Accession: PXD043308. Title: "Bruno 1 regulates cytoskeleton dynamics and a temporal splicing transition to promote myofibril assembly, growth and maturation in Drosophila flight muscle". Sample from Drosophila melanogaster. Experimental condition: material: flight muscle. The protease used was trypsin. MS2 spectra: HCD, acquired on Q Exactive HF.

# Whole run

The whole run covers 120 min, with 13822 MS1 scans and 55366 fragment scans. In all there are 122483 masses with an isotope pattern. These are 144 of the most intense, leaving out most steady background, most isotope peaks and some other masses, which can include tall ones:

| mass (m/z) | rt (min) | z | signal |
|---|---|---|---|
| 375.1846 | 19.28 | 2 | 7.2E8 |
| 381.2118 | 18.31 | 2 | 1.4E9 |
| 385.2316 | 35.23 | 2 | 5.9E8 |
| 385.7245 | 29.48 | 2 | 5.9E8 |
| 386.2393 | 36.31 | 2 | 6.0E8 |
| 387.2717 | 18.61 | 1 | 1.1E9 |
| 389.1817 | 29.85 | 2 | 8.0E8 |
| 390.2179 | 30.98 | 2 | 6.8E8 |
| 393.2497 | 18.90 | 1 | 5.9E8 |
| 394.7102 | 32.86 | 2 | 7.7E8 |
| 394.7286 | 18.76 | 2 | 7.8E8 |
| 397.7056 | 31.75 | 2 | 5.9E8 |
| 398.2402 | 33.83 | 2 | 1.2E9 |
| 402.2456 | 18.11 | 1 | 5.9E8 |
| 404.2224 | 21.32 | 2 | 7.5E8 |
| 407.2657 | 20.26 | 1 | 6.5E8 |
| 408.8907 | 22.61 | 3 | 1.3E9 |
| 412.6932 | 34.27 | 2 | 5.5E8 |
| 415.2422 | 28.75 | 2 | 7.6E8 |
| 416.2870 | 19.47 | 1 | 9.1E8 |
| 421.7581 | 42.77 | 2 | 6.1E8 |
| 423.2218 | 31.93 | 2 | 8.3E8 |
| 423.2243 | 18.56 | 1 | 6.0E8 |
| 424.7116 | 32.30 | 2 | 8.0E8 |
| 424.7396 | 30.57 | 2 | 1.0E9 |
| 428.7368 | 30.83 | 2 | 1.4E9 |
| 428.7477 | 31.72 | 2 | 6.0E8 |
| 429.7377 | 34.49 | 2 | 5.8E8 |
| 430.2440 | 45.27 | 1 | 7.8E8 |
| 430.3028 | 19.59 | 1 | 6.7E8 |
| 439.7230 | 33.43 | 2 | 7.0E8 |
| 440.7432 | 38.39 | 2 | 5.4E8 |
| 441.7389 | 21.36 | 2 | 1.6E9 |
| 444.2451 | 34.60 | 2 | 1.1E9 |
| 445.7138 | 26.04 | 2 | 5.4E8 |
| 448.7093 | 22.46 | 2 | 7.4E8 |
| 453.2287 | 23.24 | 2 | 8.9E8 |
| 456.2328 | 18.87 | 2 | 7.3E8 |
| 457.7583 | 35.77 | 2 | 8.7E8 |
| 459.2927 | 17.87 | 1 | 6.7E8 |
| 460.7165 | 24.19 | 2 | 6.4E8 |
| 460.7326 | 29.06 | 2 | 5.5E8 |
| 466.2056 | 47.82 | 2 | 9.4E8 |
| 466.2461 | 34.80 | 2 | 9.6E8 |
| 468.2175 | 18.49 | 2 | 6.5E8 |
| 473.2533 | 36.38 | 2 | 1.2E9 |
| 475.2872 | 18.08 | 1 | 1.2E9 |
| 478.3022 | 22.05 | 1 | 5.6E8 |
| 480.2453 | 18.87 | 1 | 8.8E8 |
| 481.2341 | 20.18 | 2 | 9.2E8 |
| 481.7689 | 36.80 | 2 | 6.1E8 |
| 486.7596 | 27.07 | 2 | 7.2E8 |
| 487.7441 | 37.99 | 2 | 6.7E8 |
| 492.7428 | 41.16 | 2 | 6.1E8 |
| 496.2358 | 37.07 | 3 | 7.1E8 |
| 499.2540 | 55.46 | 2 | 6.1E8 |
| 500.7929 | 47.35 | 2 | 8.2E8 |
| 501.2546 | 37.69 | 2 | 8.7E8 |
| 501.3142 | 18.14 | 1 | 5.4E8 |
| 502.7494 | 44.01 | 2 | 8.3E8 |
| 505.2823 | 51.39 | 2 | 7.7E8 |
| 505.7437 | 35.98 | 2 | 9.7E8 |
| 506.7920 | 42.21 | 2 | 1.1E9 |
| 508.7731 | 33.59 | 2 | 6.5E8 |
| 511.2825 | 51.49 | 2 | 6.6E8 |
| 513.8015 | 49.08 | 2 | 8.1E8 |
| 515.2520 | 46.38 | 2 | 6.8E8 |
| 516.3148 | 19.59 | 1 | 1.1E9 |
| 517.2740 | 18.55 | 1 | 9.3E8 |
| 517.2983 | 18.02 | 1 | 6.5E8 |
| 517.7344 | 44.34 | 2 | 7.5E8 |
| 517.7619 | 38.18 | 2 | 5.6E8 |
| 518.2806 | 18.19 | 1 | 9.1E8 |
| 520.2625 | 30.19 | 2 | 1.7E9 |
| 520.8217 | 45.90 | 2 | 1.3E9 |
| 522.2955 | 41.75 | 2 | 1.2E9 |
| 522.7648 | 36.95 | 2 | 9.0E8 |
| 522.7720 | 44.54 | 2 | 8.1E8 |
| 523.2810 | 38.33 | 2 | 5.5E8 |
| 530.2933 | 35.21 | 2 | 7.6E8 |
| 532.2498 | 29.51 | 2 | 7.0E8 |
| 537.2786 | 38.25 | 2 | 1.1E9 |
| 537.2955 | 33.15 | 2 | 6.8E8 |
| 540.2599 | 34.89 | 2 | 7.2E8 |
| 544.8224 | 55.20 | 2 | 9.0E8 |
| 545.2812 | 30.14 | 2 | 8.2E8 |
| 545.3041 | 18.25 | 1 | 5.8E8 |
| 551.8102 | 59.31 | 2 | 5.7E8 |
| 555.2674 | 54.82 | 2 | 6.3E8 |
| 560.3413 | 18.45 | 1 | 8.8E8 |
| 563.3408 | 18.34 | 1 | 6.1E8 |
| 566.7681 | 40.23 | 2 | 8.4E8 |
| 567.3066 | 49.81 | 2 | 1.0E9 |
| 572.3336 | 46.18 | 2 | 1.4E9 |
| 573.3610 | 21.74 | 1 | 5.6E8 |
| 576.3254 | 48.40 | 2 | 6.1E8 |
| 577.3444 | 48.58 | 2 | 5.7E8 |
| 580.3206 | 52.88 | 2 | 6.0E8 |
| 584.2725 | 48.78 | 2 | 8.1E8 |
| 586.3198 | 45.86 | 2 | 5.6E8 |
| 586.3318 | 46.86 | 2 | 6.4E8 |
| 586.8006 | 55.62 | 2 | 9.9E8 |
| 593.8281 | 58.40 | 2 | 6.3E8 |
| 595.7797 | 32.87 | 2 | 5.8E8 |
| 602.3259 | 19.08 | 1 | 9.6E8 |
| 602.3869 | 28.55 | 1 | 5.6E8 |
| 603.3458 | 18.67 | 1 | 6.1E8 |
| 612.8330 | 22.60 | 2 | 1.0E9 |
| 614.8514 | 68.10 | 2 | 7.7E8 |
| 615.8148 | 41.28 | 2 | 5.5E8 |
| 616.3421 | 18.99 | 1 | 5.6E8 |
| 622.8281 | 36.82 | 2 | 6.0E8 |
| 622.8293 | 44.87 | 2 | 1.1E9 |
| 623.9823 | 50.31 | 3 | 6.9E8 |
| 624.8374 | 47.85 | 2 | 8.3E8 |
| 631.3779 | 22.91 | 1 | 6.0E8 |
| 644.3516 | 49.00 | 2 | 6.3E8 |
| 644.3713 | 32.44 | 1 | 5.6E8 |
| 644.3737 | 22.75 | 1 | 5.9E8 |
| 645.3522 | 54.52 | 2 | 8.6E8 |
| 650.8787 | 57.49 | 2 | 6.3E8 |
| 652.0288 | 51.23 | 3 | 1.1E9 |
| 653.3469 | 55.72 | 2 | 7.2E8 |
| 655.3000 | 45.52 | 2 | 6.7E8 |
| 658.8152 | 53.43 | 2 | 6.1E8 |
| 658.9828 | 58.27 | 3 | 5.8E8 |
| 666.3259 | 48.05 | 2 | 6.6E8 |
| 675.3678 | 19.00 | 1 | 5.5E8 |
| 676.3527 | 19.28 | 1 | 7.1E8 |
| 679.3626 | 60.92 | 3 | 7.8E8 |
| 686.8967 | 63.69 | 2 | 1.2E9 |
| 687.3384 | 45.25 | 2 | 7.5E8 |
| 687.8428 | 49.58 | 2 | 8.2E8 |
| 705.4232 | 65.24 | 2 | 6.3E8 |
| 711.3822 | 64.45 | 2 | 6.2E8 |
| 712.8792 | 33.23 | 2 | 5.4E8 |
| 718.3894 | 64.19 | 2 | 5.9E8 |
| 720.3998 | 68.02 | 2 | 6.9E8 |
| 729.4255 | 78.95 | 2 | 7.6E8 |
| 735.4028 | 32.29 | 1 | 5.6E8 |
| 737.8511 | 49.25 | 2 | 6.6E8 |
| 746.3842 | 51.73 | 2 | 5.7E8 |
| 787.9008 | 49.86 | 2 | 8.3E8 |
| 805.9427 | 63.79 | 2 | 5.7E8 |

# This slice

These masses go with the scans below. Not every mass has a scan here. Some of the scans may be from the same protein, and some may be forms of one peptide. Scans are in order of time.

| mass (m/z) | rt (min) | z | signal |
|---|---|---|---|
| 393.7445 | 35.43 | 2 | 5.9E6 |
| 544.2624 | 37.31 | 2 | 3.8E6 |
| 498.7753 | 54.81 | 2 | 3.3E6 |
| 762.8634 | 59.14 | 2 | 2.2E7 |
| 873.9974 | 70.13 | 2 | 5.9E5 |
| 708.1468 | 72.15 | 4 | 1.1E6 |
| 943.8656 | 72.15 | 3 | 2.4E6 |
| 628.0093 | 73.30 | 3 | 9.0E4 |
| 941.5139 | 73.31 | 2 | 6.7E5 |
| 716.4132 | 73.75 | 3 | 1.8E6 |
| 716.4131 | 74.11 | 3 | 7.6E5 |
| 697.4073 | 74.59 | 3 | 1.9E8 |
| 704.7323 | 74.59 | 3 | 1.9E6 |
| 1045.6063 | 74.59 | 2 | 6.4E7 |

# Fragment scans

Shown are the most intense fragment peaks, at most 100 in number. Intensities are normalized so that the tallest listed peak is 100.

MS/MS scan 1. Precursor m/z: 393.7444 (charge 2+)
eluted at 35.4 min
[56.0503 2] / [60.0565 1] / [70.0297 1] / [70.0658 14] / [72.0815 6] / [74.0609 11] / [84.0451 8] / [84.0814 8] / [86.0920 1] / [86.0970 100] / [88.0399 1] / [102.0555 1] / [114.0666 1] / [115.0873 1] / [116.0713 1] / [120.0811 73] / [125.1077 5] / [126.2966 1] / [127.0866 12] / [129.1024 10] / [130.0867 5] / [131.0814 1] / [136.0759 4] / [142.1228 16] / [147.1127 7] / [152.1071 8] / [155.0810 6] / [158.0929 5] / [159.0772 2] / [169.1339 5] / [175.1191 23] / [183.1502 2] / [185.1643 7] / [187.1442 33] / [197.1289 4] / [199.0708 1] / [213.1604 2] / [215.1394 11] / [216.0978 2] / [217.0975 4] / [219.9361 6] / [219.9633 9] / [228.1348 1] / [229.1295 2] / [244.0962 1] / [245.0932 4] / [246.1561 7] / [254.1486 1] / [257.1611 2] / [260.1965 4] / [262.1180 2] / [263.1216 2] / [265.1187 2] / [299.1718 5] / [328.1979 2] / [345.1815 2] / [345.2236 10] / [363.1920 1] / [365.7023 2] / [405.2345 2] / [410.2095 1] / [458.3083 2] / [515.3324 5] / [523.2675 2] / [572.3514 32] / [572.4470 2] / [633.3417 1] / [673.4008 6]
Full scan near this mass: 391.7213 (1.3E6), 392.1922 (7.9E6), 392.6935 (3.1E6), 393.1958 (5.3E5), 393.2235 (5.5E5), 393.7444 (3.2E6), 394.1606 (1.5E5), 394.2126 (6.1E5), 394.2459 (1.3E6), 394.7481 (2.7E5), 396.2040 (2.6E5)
Rank 1: LTGGLAVR
Match confidence: firm
Also possible: none found
Identified fragments: 72.0815 -> imm(V) | 74.0609 -> imm(T) | 86.0970 -> imm(L/I) | 131.0814 -> internal TG-CO | 158.0929 -> y1-NH3 | 159.0772 -> internal TG | 175.1191 -> y1 | 187.1442 -> a2 | 197.1289 -> b2-H2O | 215.1394 -> b2 | 216.0978 -> internal TGG | 228.1348 -> internal GGL | 254.1486 -> b3-H2O | 257.1611 -> y2-NH3 | 299.1718 -> internal GGLA | 328.1979 -> y3-NH3 | 345.2236 -> y3 | 458.3083 -> y4 | 515.3324 -> y5 | 572.3514 -> y6 | 673.4008 -> y7

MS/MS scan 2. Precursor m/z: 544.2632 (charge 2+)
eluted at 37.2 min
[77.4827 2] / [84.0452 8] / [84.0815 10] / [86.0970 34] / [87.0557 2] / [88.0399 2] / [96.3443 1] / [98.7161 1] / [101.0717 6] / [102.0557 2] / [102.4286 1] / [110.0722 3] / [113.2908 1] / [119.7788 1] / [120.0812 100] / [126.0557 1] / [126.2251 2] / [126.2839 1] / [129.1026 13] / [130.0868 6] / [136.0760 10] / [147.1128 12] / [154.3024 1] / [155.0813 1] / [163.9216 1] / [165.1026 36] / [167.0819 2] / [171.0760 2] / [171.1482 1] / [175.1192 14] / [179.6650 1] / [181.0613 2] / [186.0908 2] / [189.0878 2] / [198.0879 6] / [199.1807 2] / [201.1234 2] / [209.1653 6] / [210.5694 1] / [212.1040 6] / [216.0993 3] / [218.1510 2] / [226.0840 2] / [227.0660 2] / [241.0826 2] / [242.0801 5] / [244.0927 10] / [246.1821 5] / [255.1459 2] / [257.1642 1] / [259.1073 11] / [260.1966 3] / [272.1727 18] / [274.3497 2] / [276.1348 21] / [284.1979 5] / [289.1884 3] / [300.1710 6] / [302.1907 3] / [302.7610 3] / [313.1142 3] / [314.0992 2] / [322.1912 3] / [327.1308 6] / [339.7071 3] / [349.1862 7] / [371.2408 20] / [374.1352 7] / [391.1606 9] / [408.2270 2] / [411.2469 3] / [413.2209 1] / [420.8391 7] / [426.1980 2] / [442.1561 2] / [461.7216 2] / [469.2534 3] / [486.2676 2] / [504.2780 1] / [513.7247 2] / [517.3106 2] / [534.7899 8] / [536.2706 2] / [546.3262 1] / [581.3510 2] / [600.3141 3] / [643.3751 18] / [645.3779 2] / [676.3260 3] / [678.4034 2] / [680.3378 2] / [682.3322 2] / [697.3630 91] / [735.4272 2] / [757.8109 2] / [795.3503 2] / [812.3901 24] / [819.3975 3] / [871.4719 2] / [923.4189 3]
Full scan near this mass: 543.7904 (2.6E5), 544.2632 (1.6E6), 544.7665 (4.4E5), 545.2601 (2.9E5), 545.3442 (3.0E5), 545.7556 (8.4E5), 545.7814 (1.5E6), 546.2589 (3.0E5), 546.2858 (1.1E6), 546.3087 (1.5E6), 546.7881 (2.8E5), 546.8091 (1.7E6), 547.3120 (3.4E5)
Rank 1: FQDPNDVPR
Match confidence: firm
Also possible: none found
Identified fragments: 84.0452 -> imm(Q-NH3) | 87.0557 -> imm(N) | 88.0399 -> imm(D) | 101.0717 -> imm(Q) | 120.0812 -> imm(F) | 175.1192 -> y1 | 212.1040 -> internal PN | 216.0993 -> internal QD-CO | 244.0927 -> internal QD | 255.1459 -> y2-NH3 | 259.1073 -> b2-NH3 | 272.1727 -> y2 | 276.1348 -> b2 | 327.1308 -> internal DPN | 349.1862 -> y6 2+ | 371.2408 -> y3 | 374.1352 -> b3-NH3 | 391.1606 -> b3 | 426.1980 -> internal PNDV | 442.1561 -> internal DPND | 461.7216 -> y8-H2O 2+ | 486.2676 -> y4 | 600.3141 -> y5 | 680.3378 -> y6-NH3 | 697.3630 -> y6 | 812.3901 -> y7 | 923.4189 -> y8-NH3

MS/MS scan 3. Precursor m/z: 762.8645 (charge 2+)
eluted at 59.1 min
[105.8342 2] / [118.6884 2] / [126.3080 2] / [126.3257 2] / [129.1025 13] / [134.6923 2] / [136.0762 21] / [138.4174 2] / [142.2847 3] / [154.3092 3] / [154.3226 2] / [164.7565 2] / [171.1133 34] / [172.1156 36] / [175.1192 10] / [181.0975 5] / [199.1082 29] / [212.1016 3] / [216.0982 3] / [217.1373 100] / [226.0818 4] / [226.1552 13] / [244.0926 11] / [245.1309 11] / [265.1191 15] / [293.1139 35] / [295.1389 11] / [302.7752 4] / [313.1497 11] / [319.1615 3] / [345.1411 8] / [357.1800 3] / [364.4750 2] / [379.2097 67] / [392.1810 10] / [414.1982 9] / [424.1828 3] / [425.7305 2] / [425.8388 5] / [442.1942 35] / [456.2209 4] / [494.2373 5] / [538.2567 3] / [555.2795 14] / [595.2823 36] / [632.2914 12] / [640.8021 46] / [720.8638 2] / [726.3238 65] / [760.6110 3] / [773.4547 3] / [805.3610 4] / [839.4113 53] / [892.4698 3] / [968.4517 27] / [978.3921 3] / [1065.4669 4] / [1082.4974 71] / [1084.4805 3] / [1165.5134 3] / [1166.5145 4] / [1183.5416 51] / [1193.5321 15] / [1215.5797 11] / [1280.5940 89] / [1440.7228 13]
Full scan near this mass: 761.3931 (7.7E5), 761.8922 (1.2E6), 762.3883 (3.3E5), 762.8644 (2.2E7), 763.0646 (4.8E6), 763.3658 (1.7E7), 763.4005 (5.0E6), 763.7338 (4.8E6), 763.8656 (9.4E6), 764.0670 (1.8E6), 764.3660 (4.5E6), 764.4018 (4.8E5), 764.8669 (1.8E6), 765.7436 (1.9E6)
Rank 1: MIPTNELMTDGFR
Match confidence: firm
Also possible: none found
Identified fragments: 171.1133 -> internal PT-CO | 175.1192 -> y1 | 181.0975 -> internal PT-H2O | 199.1082 -> internal PT | 216.0982 -> internal TN | 217.1373 -> a2 | 226.0818 -> internal NE-H2O | 244.0926 -> internal NE | 245.1309 -> b2 | 295.1389 -> internal PTN-H2O | 313.1497 -> internal PTN | 345.1411 -> internal TNE | 357.1800 -> internal NEL | 379.2097 -> y3 | 442.1942 -> internal PTNE | 494.2373 -> y4 | 555.2795 -> internal PTNEL | 595.2823 -> y5 | 632.2914 -> y11-NH3 2+ | 640.8021 -> y11 2+ | 726.3238 -> y6 | 839.4113 -> y7 | 968.4517 -> y8 | 1065.4669 -> y9-NH3 | 1082.4974 -> y9 | 1166.5145 -> y10-NH3 | 1183.5416 -> y10 | 1280.5940 -> y11

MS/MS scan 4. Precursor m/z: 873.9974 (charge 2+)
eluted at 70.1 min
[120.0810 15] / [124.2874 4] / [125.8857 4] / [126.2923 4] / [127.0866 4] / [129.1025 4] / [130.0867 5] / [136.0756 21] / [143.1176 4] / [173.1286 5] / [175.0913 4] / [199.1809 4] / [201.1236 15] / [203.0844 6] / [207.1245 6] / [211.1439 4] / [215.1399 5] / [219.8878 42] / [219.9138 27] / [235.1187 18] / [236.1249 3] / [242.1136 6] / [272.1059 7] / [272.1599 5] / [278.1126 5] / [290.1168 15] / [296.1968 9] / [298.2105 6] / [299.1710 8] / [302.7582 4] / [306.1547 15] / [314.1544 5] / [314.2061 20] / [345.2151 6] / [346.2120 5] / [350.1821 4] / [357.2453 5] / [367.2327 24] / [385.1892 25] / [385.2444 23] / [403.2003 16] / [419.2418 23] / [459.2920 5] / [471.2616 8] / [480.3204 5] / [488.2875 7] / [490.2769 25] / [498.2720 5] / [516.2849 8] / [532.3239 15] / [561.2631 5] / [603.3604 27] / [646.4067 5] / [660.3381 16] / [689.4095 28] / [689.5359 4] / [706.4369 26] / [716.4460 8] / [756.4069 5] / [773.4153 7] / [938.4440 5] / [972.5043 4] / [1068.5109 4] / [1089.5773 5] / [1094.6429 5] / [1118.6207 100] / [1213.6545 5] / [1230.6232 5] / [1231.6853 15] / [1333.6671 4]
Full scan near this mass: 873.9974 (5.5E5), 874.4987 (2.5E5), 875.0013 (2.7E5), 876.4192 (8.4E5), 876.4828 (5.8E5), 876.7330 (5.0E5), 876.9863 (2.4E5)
Rank 1: AMSLLIPTNTFVIQAK
Match confidence: good
Also possible: none found
Identified fragments: 120.0810 -> imm(F) | 129.1025 -> y1-H2O | 130.0867 -> y1-NH3 | 175.0913 -> a2 | 201.1236 -> y2-NH3 | 203.0844 -> b2 | 272.1059 -> b3-H2O | 290.1168 -> b3 | 296.1968 -> internal SLL-H2O | 314.2061 -> internal SLL | 346.2120 -> y3 | 385.1892 -> b4-H2O | 403.2003 -> b4 | 459.2920 -> y4 | 488.2875 -> a5 | 498.2720 -> b5-H2O | 516.2849 -> b5 | 561.2631 -> internal PTNTF | 660.3381 -> internal PTNTFV | 1118.6207 -> y10

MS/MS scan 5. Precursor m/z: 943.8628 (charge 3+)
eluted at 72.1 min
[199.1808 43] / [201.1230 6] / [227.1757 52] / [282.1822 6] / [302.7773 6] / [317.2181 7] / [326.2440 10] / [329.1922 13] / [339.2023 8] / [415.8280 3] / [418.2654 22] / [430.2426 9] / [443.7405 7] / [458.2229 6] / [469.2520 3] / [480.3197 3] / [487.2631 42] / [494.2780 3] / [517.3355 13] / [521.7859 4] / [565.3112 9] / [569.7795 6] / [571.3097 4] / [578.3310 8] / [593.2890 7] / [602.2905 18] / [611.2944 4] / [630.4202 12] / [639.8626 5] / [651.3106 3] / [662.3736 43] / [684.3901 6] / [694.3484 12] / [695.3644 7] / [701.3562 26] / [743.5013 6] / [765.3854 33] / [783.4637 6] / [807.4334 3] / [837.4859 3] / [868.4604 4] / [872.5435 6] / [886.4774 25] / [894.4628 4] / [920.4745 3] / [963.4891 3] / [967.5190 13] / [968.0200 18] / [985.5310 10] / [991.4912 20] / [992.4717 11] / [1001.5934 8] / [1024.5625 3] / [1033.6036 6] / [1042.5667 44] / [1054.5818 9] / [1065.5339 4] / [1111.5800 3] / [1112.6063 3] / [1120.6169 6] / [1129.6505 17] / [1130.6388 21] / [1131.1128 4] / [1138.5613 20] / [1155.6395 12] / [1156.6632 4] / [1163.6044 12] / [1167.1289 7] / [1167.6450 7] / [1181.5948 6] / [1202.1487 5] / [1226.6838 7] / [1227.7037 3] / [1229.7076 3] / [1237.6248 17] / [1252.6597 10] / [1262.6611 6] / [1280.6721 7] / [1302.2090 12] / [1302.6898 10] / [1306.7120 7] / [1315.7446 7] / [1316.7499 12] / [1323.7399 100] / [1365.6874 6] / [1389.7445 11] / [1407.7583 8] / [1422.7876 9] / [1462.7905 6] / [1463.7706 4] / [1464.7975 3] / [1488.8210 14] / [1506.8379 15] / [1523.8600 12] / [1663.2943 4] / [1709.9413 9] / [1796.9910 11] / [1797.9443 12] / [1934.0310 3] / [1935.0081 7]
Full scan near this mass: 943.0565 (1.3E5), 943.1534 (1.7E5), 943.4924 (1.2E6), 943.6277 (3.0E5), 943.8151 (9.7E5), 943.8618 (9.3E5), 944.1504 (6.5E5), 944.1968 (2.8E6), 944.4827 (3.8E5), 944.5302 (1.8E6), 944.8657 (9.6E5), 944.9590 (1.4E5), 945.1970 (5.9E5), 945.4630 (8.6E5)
Rank 1: ILVTAADVIHSWTVPALGVK[Carbamidomethyl]VDGTPGR
Match confidence: good
Also possible: none found
Identified fragments: 199.1808 -> a2 | 201.1230 -> internal VT | 227.1757 -> b2 | 282.1822 -> internal PAL | 326.2440 -> b3 | 329.1922 -> y3 | 339.2023 -> internal PALG | 430.2426 -> y4 | 443.7405 -> y8 2+ | 469.2520 -> y5-H2O | 480.3197 -> b5-H2O | 487.2631 -> y5 | 521.7859 -> y10 2+ | 578.3310 -> y11 2+ | 602.2905 -> y6 | 662.3736 -> y13 2+ | 684.3901 -> b7 | 701.3562 -> y7 | 783.4637 -> b8 | 868.4604 -> y8-H2O | 886.4774 -> y8 | 967.5190 -> y18 2+ | 968.0200 -> y18 2+ iso1 | 985.5310 -> y9 | 1024.5625 -> y10-H2O | 1033.6036 -> b10 | 1042.5667 -> y10 | 1131.1128 -> y21 2+ | 1155.6395 -> y11 | 1202.1487 -> y23 2+ | 1226.6838 -> y12 | 1252.6597 -> y24 2+ | 1302.2090 -> y25 2+ | 1306.7120 -> b12 | 1323.7399 -> y13 | 1389.7445 -> b13-H2O | 1407.7583 -> b13 | 1422.7876 -> y14 | 1488.8210 -> b14-H2O | 1506.8379 -> b14 | 1523.8600 -> y15 | 1709.9413 -> y16 | 1796.9910 -> y17 | 1934.0310 -> y18

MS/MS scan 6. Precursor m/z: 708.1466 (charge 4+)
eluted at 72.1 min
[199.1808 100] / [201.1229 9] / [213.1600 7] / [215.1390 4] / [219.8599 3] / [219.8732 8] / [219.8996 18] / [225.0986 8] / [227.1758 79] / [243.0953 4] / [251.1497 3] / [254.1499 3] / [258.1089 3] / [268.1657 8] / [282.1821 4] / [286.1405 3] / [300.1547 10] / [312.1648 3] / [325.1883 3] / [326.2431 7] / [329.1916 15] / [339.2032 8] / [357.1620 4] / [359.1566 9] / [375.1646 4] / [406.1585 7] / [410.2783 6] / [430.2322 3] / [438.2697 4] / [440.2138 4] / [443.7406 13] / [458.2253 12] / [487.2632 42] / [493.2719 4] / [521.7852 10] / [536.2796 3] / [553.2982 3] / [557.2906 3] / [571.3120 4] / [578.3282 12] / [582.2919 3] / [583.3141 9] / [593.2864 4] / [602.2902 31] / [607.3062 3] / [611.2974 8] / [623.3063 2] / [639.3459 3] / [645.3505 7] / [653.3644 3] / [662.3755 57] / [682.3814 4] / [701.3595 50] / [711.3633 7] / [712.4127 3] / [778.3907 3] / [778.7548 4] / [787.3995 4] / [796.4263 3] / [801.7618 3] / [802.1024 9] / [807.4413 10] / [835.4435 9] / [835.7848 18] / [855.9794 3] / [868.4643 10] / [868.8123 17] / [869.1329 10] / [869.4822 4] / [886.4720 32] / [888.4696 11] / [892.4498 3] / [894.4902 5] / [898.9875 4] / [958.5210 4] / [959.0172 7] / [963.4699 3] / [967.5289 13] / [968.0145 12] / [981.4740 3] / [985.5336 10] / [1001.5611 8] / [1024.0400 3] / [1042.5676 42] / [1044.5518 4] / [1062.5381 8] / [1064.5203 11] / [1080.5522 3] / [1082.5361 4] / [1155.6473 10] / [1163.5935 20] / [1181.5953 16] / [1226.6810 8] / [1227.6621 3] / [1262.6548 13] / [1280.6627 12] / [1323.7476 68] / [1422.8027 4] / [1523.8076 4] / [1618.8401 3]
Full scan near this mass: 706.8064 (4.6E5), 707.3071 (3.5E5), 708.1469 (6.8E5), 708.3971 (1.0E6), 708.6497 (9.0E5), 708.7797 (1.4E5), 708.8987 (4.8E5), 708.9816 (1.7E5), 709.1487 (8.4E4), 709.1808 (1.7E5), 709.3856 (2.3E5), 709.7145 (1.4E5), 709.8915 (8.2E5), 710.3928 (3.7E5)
The same neutral mass as scan 5, in a different charge state and at about the same time. Shared peaks include that scan's y10 2+, y11, y11 2+, y12, y13, y13 2+, y14 and y18 2+.
Rank 1: ILVTAADVIHSWTVPALGVK[Carbamidomethyl]VDGTPGR
Match confidence: good
Also possible: none found
Identified fragments: 199.1808 -> a2 | 201.1229 -> internal VT | 213.1600 -> internal LV | 225.0986 -> internal HS | 227.1758 -> b2 | 251.1497 -> internal IH | 258.1089 -> internal AAD | 268.1657 -> internal VPA | 282.1821 -> internal PAL | 286.1405 -> internal ADV | 312.1648 -> y3-NH3 | 326.2431 -> b3 | 329.1916 -> y3 | 339.2032 -> internal PALG | 359.1566 -> internal TAAD | 375.1646 -> internal SWT | 438.2697 -> internal PALGV | 443.7406 -> y8 2+ | 487.2632 -> y5 | 493.2719 -> y9 2+ | 521.7852 -> y10 2+ | 578.3282 -> y11 2+ | 602.2902 -> y6 | 645.3505 -> y18 3+ | 653.3644 -> y13-H2O 2+ | 662.3755 -> y13 2+ | 701.3595 -> y7 | 801.7618 -> y23 3+ | 835.4435 -> y24 3+ | 835.7848 -> y24 3+ iso1 | 868.4643 -> y25 3+ | 886.4720 -> y8 | 894.4902 -> b17 2+ | 898.9875 -> y17 2+ | 958.5210 -> y18-H2O 2+ | 959.0172 -> y18-NH3 2+ | 967.5289 -> y18 2+ | 985.5336 -> y9 | 1024.0400 -> y19 2+ | 1042.5676 -> y10 | 1155.6473 -> y11 | 1226.6810 -> y12 | 1323.7476 -> y13 | 1422.8027 -> y14

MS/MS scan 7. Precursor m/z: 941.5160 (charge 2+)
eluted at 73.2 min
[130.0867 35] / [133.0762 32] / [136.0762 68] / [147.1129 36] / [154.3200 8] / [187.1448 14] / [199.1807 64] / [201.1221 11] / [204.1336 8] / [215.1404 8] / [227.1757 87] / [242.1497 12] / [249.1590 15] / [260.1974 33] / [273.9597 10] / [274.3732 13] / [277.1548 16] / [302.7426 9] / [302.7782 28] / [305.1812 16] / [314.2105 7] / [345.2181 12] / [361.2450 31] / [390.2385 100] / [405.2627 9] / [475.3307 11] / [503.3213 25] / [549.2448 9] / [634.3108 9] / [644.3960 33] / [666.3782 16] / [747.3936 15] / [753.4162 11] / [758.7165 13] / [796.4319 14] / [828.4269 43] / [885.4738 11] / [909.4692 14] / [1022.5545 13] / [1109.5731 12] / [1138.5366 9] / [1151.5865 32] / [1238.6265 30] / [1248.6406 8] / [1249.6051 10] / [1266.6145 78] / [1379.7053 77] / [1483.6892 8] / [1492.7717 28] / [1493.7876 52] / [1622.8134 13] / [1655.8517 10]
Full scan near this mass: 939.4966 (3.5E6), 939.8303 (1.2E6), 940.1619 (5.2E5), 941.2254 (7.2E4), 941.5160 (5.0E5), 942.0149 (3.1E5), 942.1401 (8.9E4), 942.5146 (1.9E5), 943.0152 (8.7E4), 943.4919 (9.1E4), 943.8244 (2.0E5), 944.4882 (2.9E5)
Rank 1: LLYLLDEINEPSVTLK and a sodium ion in place of a proton (+21.982 Da), position not fixed by the fragments
Match confidence: good
Also possible: none found
Identified fragments: 130.0867 -> y1-NH3 | 136.0762 -> imm(Y) | 147.1129 -> y1 | 187.1448 -> internal TL-CO | 199.1807 -> a2 | 201.1221 -> internal VT | 215.1404 -> internal TL | 227.1757 -> b2 | 249.1590 -> internal LY-CO | 260.1974 -> y2 | 277.1548 -> internal LY | 361.2450 -> y3 | 390.2385 -> b3 | 475.3307 -> a4 | 503.3213 -> b4 | 644.3960 -> y6 | 828.4269 -> y14 2+ | 909.4692 -> y8 | 1022.5545 -> y9 | 1151.5865 -> y10 | 1238.6265 -> b10 | 1249.6051 -> y11-NH3 | 1266.6145 -> y11 | 1379.7053 -> y12 | 1492.7717 -> y13 | 1622.8134 -> b14 | 1655.8517 -> y14

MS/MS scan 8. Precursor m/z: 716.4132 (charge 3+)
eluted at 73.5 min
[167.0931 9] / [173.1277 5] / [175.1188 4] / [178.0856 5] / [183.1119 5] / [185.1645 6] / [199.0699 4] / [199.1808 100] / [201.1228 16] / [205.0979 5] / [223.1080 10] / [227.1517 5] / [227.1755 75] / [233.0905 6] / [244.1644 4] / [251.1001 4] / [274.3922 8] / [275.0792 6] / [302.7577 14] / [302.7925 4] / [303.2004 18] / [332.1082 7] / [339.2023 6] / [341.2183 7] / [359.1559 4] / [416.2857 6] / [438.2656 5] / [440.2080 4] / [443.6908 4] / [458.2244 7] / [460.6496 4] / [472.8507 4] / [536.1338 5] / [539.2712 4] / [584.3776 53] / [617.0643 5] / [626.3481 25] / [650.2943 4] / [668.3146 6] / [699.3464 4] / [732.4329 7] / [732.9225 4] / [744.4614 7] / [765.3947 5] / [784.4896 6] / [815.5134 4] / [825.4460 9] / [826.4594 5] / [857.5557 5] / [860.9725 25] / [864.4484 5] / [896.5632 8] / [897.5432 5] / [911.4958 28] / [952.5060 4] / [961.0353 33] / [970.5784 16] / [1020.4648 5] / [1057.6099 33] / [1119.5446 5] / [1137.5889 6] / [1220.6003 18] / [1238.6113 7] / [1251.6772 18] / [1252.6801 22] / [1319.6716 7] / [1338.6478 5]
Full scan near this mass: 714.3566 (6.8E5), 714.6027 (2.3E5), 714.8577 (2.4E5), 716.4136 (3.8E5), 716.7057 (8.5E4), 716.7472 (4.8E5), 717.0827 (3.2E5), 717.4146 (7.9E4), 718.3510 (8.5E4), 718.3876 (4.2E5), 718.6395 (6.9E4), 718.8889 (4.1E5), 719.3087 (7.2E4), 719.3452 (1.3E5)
Against scan 6, this peptide measures about 682.34 Da lighter. Shared peaks include that scan's b2. Shifted by that mass, divided by the ion's charge: scan 6's y9 to 303.2004 (y3 here), y18 2+ to 626.3481 (y11 2+ here).
Rank 1: ILVTAADVIH[Carbamidomethyl]SWTVPALGVK
Match confidence: good
Also possible: none found
Identified fragments: 173.1277 -> internal VT-CO | 183.1119 -> internal VT-H2O | 199.1808 -> a2 | 201.1228 -> internal VT | 227.1755 -> b2 | 244.1644 -> y5 2+ | 303.2004 -> y3 | 339.2023 -> internal PALG | 341.2183 -> internal ALGV | 359.1559 -> internal TAAD | 416.2857 -> y4 | 584.3776 -> y6 | 626.3481 -> y11 2+ | 732.4329 -> y13 2+ | 784.4896 -> y8 | 825.4460 -> y15 2+ | 860.9725 -> y16 2+ | 911.4958 -> y17 2+ | 952.5060 -> y18-NH3 2+ | 961.0353 -> y18 2+ | 970.5784 -> y9 | 1057.6099 -> y10 | 1251.6772 -> y11 | 1252.6801 -> y11 iso1

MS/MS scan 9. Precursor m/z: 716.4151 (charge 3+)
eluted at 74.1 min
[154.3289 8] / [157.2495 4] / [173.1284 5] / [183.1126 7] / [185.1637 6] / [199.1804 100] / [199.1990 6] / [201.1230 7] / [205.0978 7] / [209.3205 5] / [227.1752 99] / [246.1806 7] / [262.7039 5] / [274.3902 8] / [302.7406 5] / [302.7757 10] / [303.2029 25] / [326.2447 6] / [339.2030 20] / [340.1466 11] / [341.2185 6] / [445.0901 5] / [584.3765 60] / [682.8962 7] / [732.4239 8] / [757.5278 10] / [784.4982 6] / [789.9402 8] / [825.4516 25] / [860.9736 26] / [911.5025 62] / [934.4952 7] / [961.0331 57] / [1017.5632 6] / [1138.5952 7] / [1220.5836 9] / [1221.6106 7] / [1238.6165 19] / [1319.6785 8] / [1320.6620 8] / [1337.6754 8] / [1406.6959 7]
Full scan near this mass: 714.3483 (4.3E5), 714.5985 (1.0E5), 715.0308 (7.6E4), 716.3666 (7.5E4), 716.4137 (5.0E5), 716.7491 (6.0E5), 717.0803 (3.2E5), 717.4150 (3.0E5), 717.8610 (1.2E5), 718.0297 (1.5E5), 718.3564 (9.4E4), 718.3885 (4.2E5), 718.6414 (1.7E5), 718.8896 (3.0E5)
The same precursor as scan 8. Recurring here: that scan's y3, y6, y8, y13 2+, y15 2+, y16 2+, y17 2+ and y18 2+.
Rank 1: ILVTAADVIH[Carbamidomethyl]SWTVPALGVK
Match confidence: fair
Also possible: none found
Identified fragments: 173.1284 -> internal VT-CO | 183.1126 -> internal VT-H2O | 199.1804 -> a2 | 201.1230 -> internal VT | 227.1752 -> b2 | 246.1806 -> y2 | 303.2029 -> y3 | 326.2447 -> b3 | 339.2030 -> internal PALG | 341.2185 -> internal ALGV | 584.3765 -> y6 | 682.8962 -> y12 2+ | 732.4239 -> y13 2+ | 784.4982 -> y8 | 789.9402 -> y14 2+ | 825.4516 -> y15 2+ | 860.9736 -> y16 2+ | 911.5025 -> y17 2+ | 961.0331 -> y18 2+ | 1017.5632 -> y19 2+

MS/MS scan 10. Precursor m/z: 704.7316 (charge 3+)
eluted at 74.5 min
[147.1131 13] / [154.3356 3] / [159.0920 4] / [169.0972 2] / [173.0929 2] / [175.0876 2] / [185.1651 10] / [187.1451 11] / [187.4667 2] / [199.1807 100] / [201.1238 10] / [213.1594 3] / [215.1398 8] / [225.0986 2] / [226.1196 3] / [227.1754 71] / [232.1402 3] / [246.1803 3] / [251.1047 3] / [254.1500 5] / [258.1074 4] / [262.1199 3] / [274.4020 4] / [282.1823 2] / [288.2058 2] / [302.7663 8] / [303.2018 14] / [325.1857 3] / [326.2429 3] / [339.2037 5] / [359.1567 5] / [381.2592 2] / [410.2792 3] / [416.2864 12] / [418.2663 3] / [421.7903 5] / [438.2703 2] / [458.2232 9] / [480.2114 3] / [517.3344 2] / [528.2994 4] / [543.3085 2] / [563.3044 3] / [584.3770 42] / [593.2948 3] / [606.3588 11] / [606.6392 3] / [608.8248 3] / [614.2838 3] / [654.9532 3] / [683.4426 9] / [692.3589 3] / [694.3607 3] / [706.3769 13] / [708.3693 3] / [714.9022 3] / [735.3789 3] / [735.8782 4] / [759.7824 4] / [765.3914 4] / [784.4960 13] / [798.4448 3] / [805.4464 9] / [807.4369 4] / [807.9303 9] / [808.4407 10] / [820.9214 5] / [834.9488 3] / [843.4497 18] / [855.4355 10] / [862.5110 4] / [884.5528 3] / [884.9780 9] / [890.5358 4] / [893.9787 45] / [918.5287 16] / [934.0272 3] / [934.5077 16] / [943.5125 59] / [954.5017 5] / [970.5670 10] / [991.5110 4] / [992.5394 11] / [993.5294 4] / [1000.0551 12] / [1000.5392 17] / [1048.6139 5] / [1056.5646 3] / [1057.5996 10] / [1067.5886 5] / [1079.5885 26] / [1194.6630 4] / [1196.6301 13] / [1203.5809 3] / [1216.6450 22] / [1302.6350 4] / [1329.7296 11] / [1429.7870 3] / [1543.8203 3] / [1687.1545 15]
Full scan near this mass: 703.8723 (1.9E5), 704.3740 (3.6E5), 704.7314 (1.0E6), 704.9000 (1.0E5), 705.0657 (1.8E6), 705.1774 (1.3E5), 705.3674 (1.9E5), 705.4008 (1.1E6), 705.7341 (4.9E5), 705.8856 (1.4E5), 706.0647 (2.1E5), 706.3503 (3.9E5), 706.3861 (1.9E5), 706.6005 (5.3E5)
Compared with scan 8, this peptide measures about 35.04 Da lighter. Shared peaks include that scan's b2, y3, y4, y6, y8, y9 and y10. Shifted by that mass, divided by the ion's charge: that scan's y15 2+ to 807.9303, y16 2+ to 843.4497, y17 2+ to 893.9787, y18 2+ to 943.5125.
Rank 1: ILVTAADVIHSWTVPALGVK with a sodium ion in place of a proton (+21.982 Da) (unlocalised)
Match confidence: good
Also possible: none found
Identified fragments: 147.1131 -> y1 | 159.0920 -> imm(W) | 169.0972 -> internal PA | 173.0929 -> internal TA | 185.1651 -> internal LV-CO | 199.1807 -> a2 | 201.1238 -> internal VT | 213.1594 -> internal LV | 225.0986 -> internal HS | 227.1754 -> b2 | 246.1803 -> y2 | 282.1823 -> internal PAL | 303.2018 -> y3 | 326.2429 -> b3 | 339.2037 -> internal PALG | 416.2864 -> y4 | 438.2703 -> internal PALGV | 528.2994 -> b10 2+ | 584.3770 -> y6 | 683.4426 -> y7 | 706.3769 -> b7 | 784.4960 -> y8 | 805.4464 -> b8 | 807.9303 -> y15 2+ | 834.9488 -> y16-NH3 2+ | 843.4497 -> y16 2+ | 884.9780 -> y17-H2O 2+ | 890.5358 -> a9 | 893.9787 -> y17 2+ | 918.5287 -> b9 | 934.5077 -> y18-H2O 2+ | 943.5125 -> y18 2+ | 970.5670 -> y9 | 1000.0551 -> y19 2+ | 1057.5996 -> y10 | 1194.6630 -> y11 | 1543.8203 -> y14

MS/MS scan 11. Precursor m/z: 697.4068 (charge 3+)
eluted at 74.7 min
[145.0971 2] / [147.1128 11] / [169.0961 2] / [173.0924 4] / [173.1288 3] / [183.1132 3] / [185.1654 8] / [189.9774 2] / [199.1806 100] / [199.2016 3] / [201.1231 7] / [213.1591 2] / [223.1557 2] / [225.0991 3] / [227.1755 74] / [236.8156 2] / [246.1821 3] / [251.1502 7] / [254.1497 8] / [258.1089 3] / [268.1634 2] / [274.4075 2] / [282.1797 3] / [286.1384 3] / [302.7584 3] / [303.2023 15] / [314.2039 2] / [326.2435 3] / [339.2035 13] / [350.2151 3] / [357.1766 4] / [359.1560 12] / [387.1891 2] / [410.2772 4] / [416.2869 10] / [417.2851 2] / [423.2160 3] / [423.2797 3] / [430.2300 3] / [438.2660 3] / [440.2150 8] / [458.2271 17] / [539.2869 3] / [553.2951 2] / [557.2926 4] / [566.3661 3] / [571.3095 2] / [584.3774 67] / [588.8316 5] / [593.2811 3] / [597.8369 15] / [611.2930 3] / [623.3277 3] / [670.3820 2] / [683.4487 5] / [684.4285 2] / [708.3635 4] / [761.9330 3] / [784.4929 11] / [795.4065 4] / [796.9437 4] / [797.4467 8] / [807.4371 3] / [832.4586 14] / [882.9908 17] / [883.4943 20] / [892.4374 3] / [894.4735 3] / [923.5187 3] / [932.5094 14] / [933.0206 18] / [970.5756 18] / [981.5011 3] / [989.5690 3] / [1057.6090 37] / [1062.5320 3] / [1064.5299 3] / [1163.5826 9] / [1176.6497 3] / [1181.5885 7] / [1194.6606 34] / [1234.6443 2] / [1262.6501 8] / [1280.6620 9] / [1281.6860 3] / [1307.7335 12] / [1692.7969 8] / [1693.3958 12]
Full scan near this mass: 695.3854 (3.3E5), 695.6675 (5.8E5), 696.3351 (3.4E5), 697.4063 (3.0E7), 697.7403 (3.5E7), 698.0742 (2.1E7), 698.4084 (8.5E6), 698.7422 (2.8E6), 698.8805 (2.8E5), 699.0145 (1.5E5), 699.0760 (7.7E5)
Relative to scan 8, this peptide measures about 57.02 Da lighter. Shared peaks include that scan's b2, y3, y4, y6, y8, y9 and y10. Shifted by that mass, divided by the ion's charge: that scan's y11 to 1194.6606, y11 2+ to 597.8369, y15 2+ to 796.9437, y16 2+ to 832.4586, y17 2+ to 882.9908.
Rank 1: ILVTAADVIHSWTVPALGVK
Match confidence: firm
Also possible: none found
Identified fragments: 145.0971 -> internal TA-CO | 147.1128 -> y1 | 169.0961 -> internal PA | 173.0924 -> internal TA | 173.1288 -> internal VT-CO | 183.1132 -> internal VT-H2O | 185.1654 -> internal LV-CO | 199.1806 -> a2 | 201.1231 -> internal VT | 213.1591 -> internal LV | 223.1557 -> internal IH-CO | 225.0991 -> internal HS | 227.1755 -> b2 | 246.1821 -> y2 | 251.1502 -> internal IH | 258.1089 -> internal AAD | 268.1634 -> internal VPA | 282.1797 -> internal PAL | 286.1384 -> internal ADV | 303.2023 -> y3 | 326.2435 -> b3 | 339.2035 -> internal PALG | 357.1766 -> internal AADV | 359.1560 -> internal TAAD | 416.2869 -> y4 | 584.3774 -> y6 | 588.8316 -> y11-H2O 2+ | 597.8369 -> y11 2+ | 683.4487 -> y7 | 784.4929 -> y8 | 796.9437 -> y15 2+ | 832.4586 -> y16 2+ | 882.9908 -> y17 2+ | 883.4943 -> y17 2+ iso1 | 923.5187 -> y18-H2O 2+ | 932.5094 -> y18 2+ | 970.5756 -> y9 | 1057.6090 -> y10 | 1176.6497 -> y11-H2O | 1194.6606 -> y11 | 1307.7335 -> y12

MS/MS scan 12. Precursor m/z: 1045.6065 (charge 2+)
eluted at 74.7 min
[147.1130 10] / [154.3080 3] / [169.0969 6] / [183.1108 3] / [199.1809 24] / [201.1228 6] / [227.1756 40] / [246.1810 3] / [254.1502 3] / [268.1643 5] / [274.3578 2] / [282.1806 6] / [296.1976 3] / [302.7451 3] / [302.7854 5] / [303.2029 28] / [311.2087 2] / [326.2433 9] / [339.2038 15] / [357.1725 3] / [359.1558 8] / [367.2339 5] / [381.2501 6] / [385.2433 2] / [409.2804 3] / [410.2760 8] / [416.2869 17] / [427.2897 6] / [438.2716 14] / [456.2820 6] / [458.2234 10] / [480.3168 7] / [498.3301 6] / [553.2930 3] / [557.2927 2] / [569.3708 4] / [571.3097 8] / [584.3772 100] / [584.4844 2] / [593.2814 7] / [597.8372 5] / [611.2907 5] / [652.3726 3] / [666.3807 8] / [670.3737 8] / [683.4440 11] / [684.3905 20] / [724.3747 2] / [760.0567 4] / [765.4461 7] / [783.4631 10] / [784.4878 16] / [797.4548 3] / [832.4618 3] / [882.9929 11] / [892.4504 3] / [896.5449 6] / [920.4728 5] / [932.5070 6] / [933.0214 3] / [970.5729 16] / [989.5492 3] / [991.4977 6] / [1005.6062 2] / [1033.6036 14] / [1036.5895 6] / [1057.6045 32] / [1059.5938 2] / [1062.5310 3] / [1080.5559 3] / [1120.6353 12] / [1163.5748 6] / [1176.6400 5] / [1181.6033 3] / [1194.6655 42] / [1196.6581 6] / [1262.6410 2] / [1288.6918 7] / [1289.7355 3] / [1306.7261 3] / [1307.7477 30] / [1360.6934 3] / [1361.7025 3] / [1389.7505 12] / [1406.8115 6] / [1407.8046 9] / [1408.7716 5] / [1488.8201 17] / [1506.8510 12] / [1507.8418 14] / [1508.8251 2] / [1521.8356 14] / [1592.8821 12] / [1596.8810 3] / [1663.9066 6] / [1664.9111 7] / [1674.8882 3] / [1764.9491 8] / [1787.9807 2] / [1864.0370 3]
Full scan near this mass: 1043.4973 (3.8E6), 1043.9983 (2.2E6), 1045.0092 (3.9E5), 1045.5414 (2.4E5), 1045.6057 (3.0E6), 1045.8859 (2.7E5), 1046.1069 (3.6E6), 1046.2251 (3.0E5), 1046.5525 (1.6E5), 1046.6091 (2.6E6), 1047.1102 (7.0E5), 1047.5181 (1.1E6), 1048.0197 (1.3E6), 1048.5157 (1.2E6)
Same neutral mass as scan 11, in a different charge state and at about the same time. The peaks in common include scan 11's y9, y10, y11, y11 2+, y12, y16 2+, y17 2+ and y18 2+.
Rank 1: ILVTAADVIHSWTVPALGVK
Match confidence: firm
Also possible: none found
Identified fragments: 147.1130 -> y1 | 169.0969 -> internal PA | 183.1108 -> internal VT-H2O | 199.1809 -> a2 | 201.1228 -> internal VT | 227.1756 -> b2 | 246.1810 -> y2 | 268.1643 -> internal VPA | 282.1806 -> internal PAL | 303.2029 -> y3 | 326.2433 -> b3 | 339.2038 -> internal PALG | 359.1558 -> internal TAAD | 381.2501 -> internal VPAL | 385.2433 -> internal LVTA | 409.2804 -> b4-H2O | 416.2869 -> y4 | 427.2897 -> b4 | 438.2716 -> internal PALGV | 480.3168 -> b5-H2O | 498.3301 -> b5 | 569.3708 -> b6 | 584.3772 -> y6 | 597.8372 -> y11 2+ | 666.3807 -> b7-H2O | 683.4440 -> y7 | 684.3905 -> b7 | 765.4461 -> b8-H2O | 783.4631 -> b8 | 784.4878 -> y8 | 832.4618 -> y16 2+ | 882.9929 -> y17 2+ | 896.5449 -> b9 | 932.5070 -> y18 2+ | 970.5729 -> y9 | 1005.6062 -> a10 | 1033.6036 -> b10 | 1036.5895 -> parent-H2O 2+ | 1057.6045 -> y10 | 1120.6353 -> b11 | 1176.6400 -> y11-H2O | 1194.6655 -> y11 | 1288.6918 -> b12-H2O | 1289.7355 -> y12-H2O | 1306.7261 -> b12 | 1307.7477 -> y12 | 1389.7505 -> b13-H2O | 1406.8115 -> y13 | 1407.8046 -> y13 iso1 | 1488.8201 -> b14-H2O | 1506.8510 -> b14 | 1507.8418 -> b14 iso1 | 1521.8356 -> y14 | 1592.8821 -> y15 | 1663.9066 -> y16 | 1664.9111 -> y16 iso1 | 1764.9491 -> y17 | 1864.0370 -> y18

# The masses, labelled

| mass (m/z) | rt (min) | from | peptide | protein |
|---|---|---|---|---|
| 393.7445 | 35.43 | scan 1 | LTGGLAVR | RpS3 |
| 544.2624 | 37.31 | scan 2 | FQDPNDVPR | RE54691p (Q9W1F5) |
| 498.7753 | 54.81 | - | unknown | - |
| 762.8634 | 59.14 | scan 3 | MIPTNELMTDGFR | mt:CoII |
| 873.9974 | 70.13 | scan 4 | AMSLLIPTNTFVIQAK | RE54691p (Q9W1F5) |
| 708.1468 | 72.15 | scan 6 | ILVTAADVIHSWTVPALGVK[Carbamidomethyl]VDGTPGR | mt:CoII |
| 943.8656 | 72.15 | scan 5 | ILVTAADVIHSWTVPALGVK[Carbamidomethyl]VDGTPGR | mt:CoII |
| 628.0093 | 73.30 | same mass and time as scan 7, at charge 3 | LLYLLDEINEPSVTLK with a sodium ion in place of a proton (+21.982 Da); the site is not settled | mt:CoII |
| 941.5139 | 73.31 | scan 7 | LLYLLDEINEPSVTLK and a sodium ion in place of a proton (+21.982 Da), position not fixed by the fragments | mt:CoII |
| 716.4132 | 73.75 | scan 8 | ILVTAADVIH[Carbamidomethyl]SWTVPALGVK | mt:CoII |
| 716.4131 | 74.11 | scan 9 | ILVTAADVIH[Carbamidomethyl]SWTVPALGVK (uncertain) | mt:CoII, if the peptide is right |
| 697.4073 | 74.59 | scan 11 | ILVTAADVIHSWTVPALGVK | mt:CoII |
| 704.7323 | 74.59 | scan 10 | ILVTAADVIHSWTVPALGVK plus a sodium ion in place of a proton (+21.982 Da), site not determined | mt:CoII |
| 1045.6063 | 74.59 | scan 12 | ILVTAADVIHSWTVPALGVK | mt:CoII |

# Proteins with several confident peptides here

- Scans 2 and 4: 2 peptides of RE54691p (Dmel\CG3803, Q9W1F5). These scans cover residues 188-196 and 220-235 of its 393 residues.
- Scans 3, 5, 6, 7, 8, 10, 11 and 12: 4 peptides of Cytochrome c oxidase subunit 2 (mt:CoII, P00408). These scans cover residues 83-98, 122-134 and 152-178 of its 228 residues. Scan 9 may belong here too.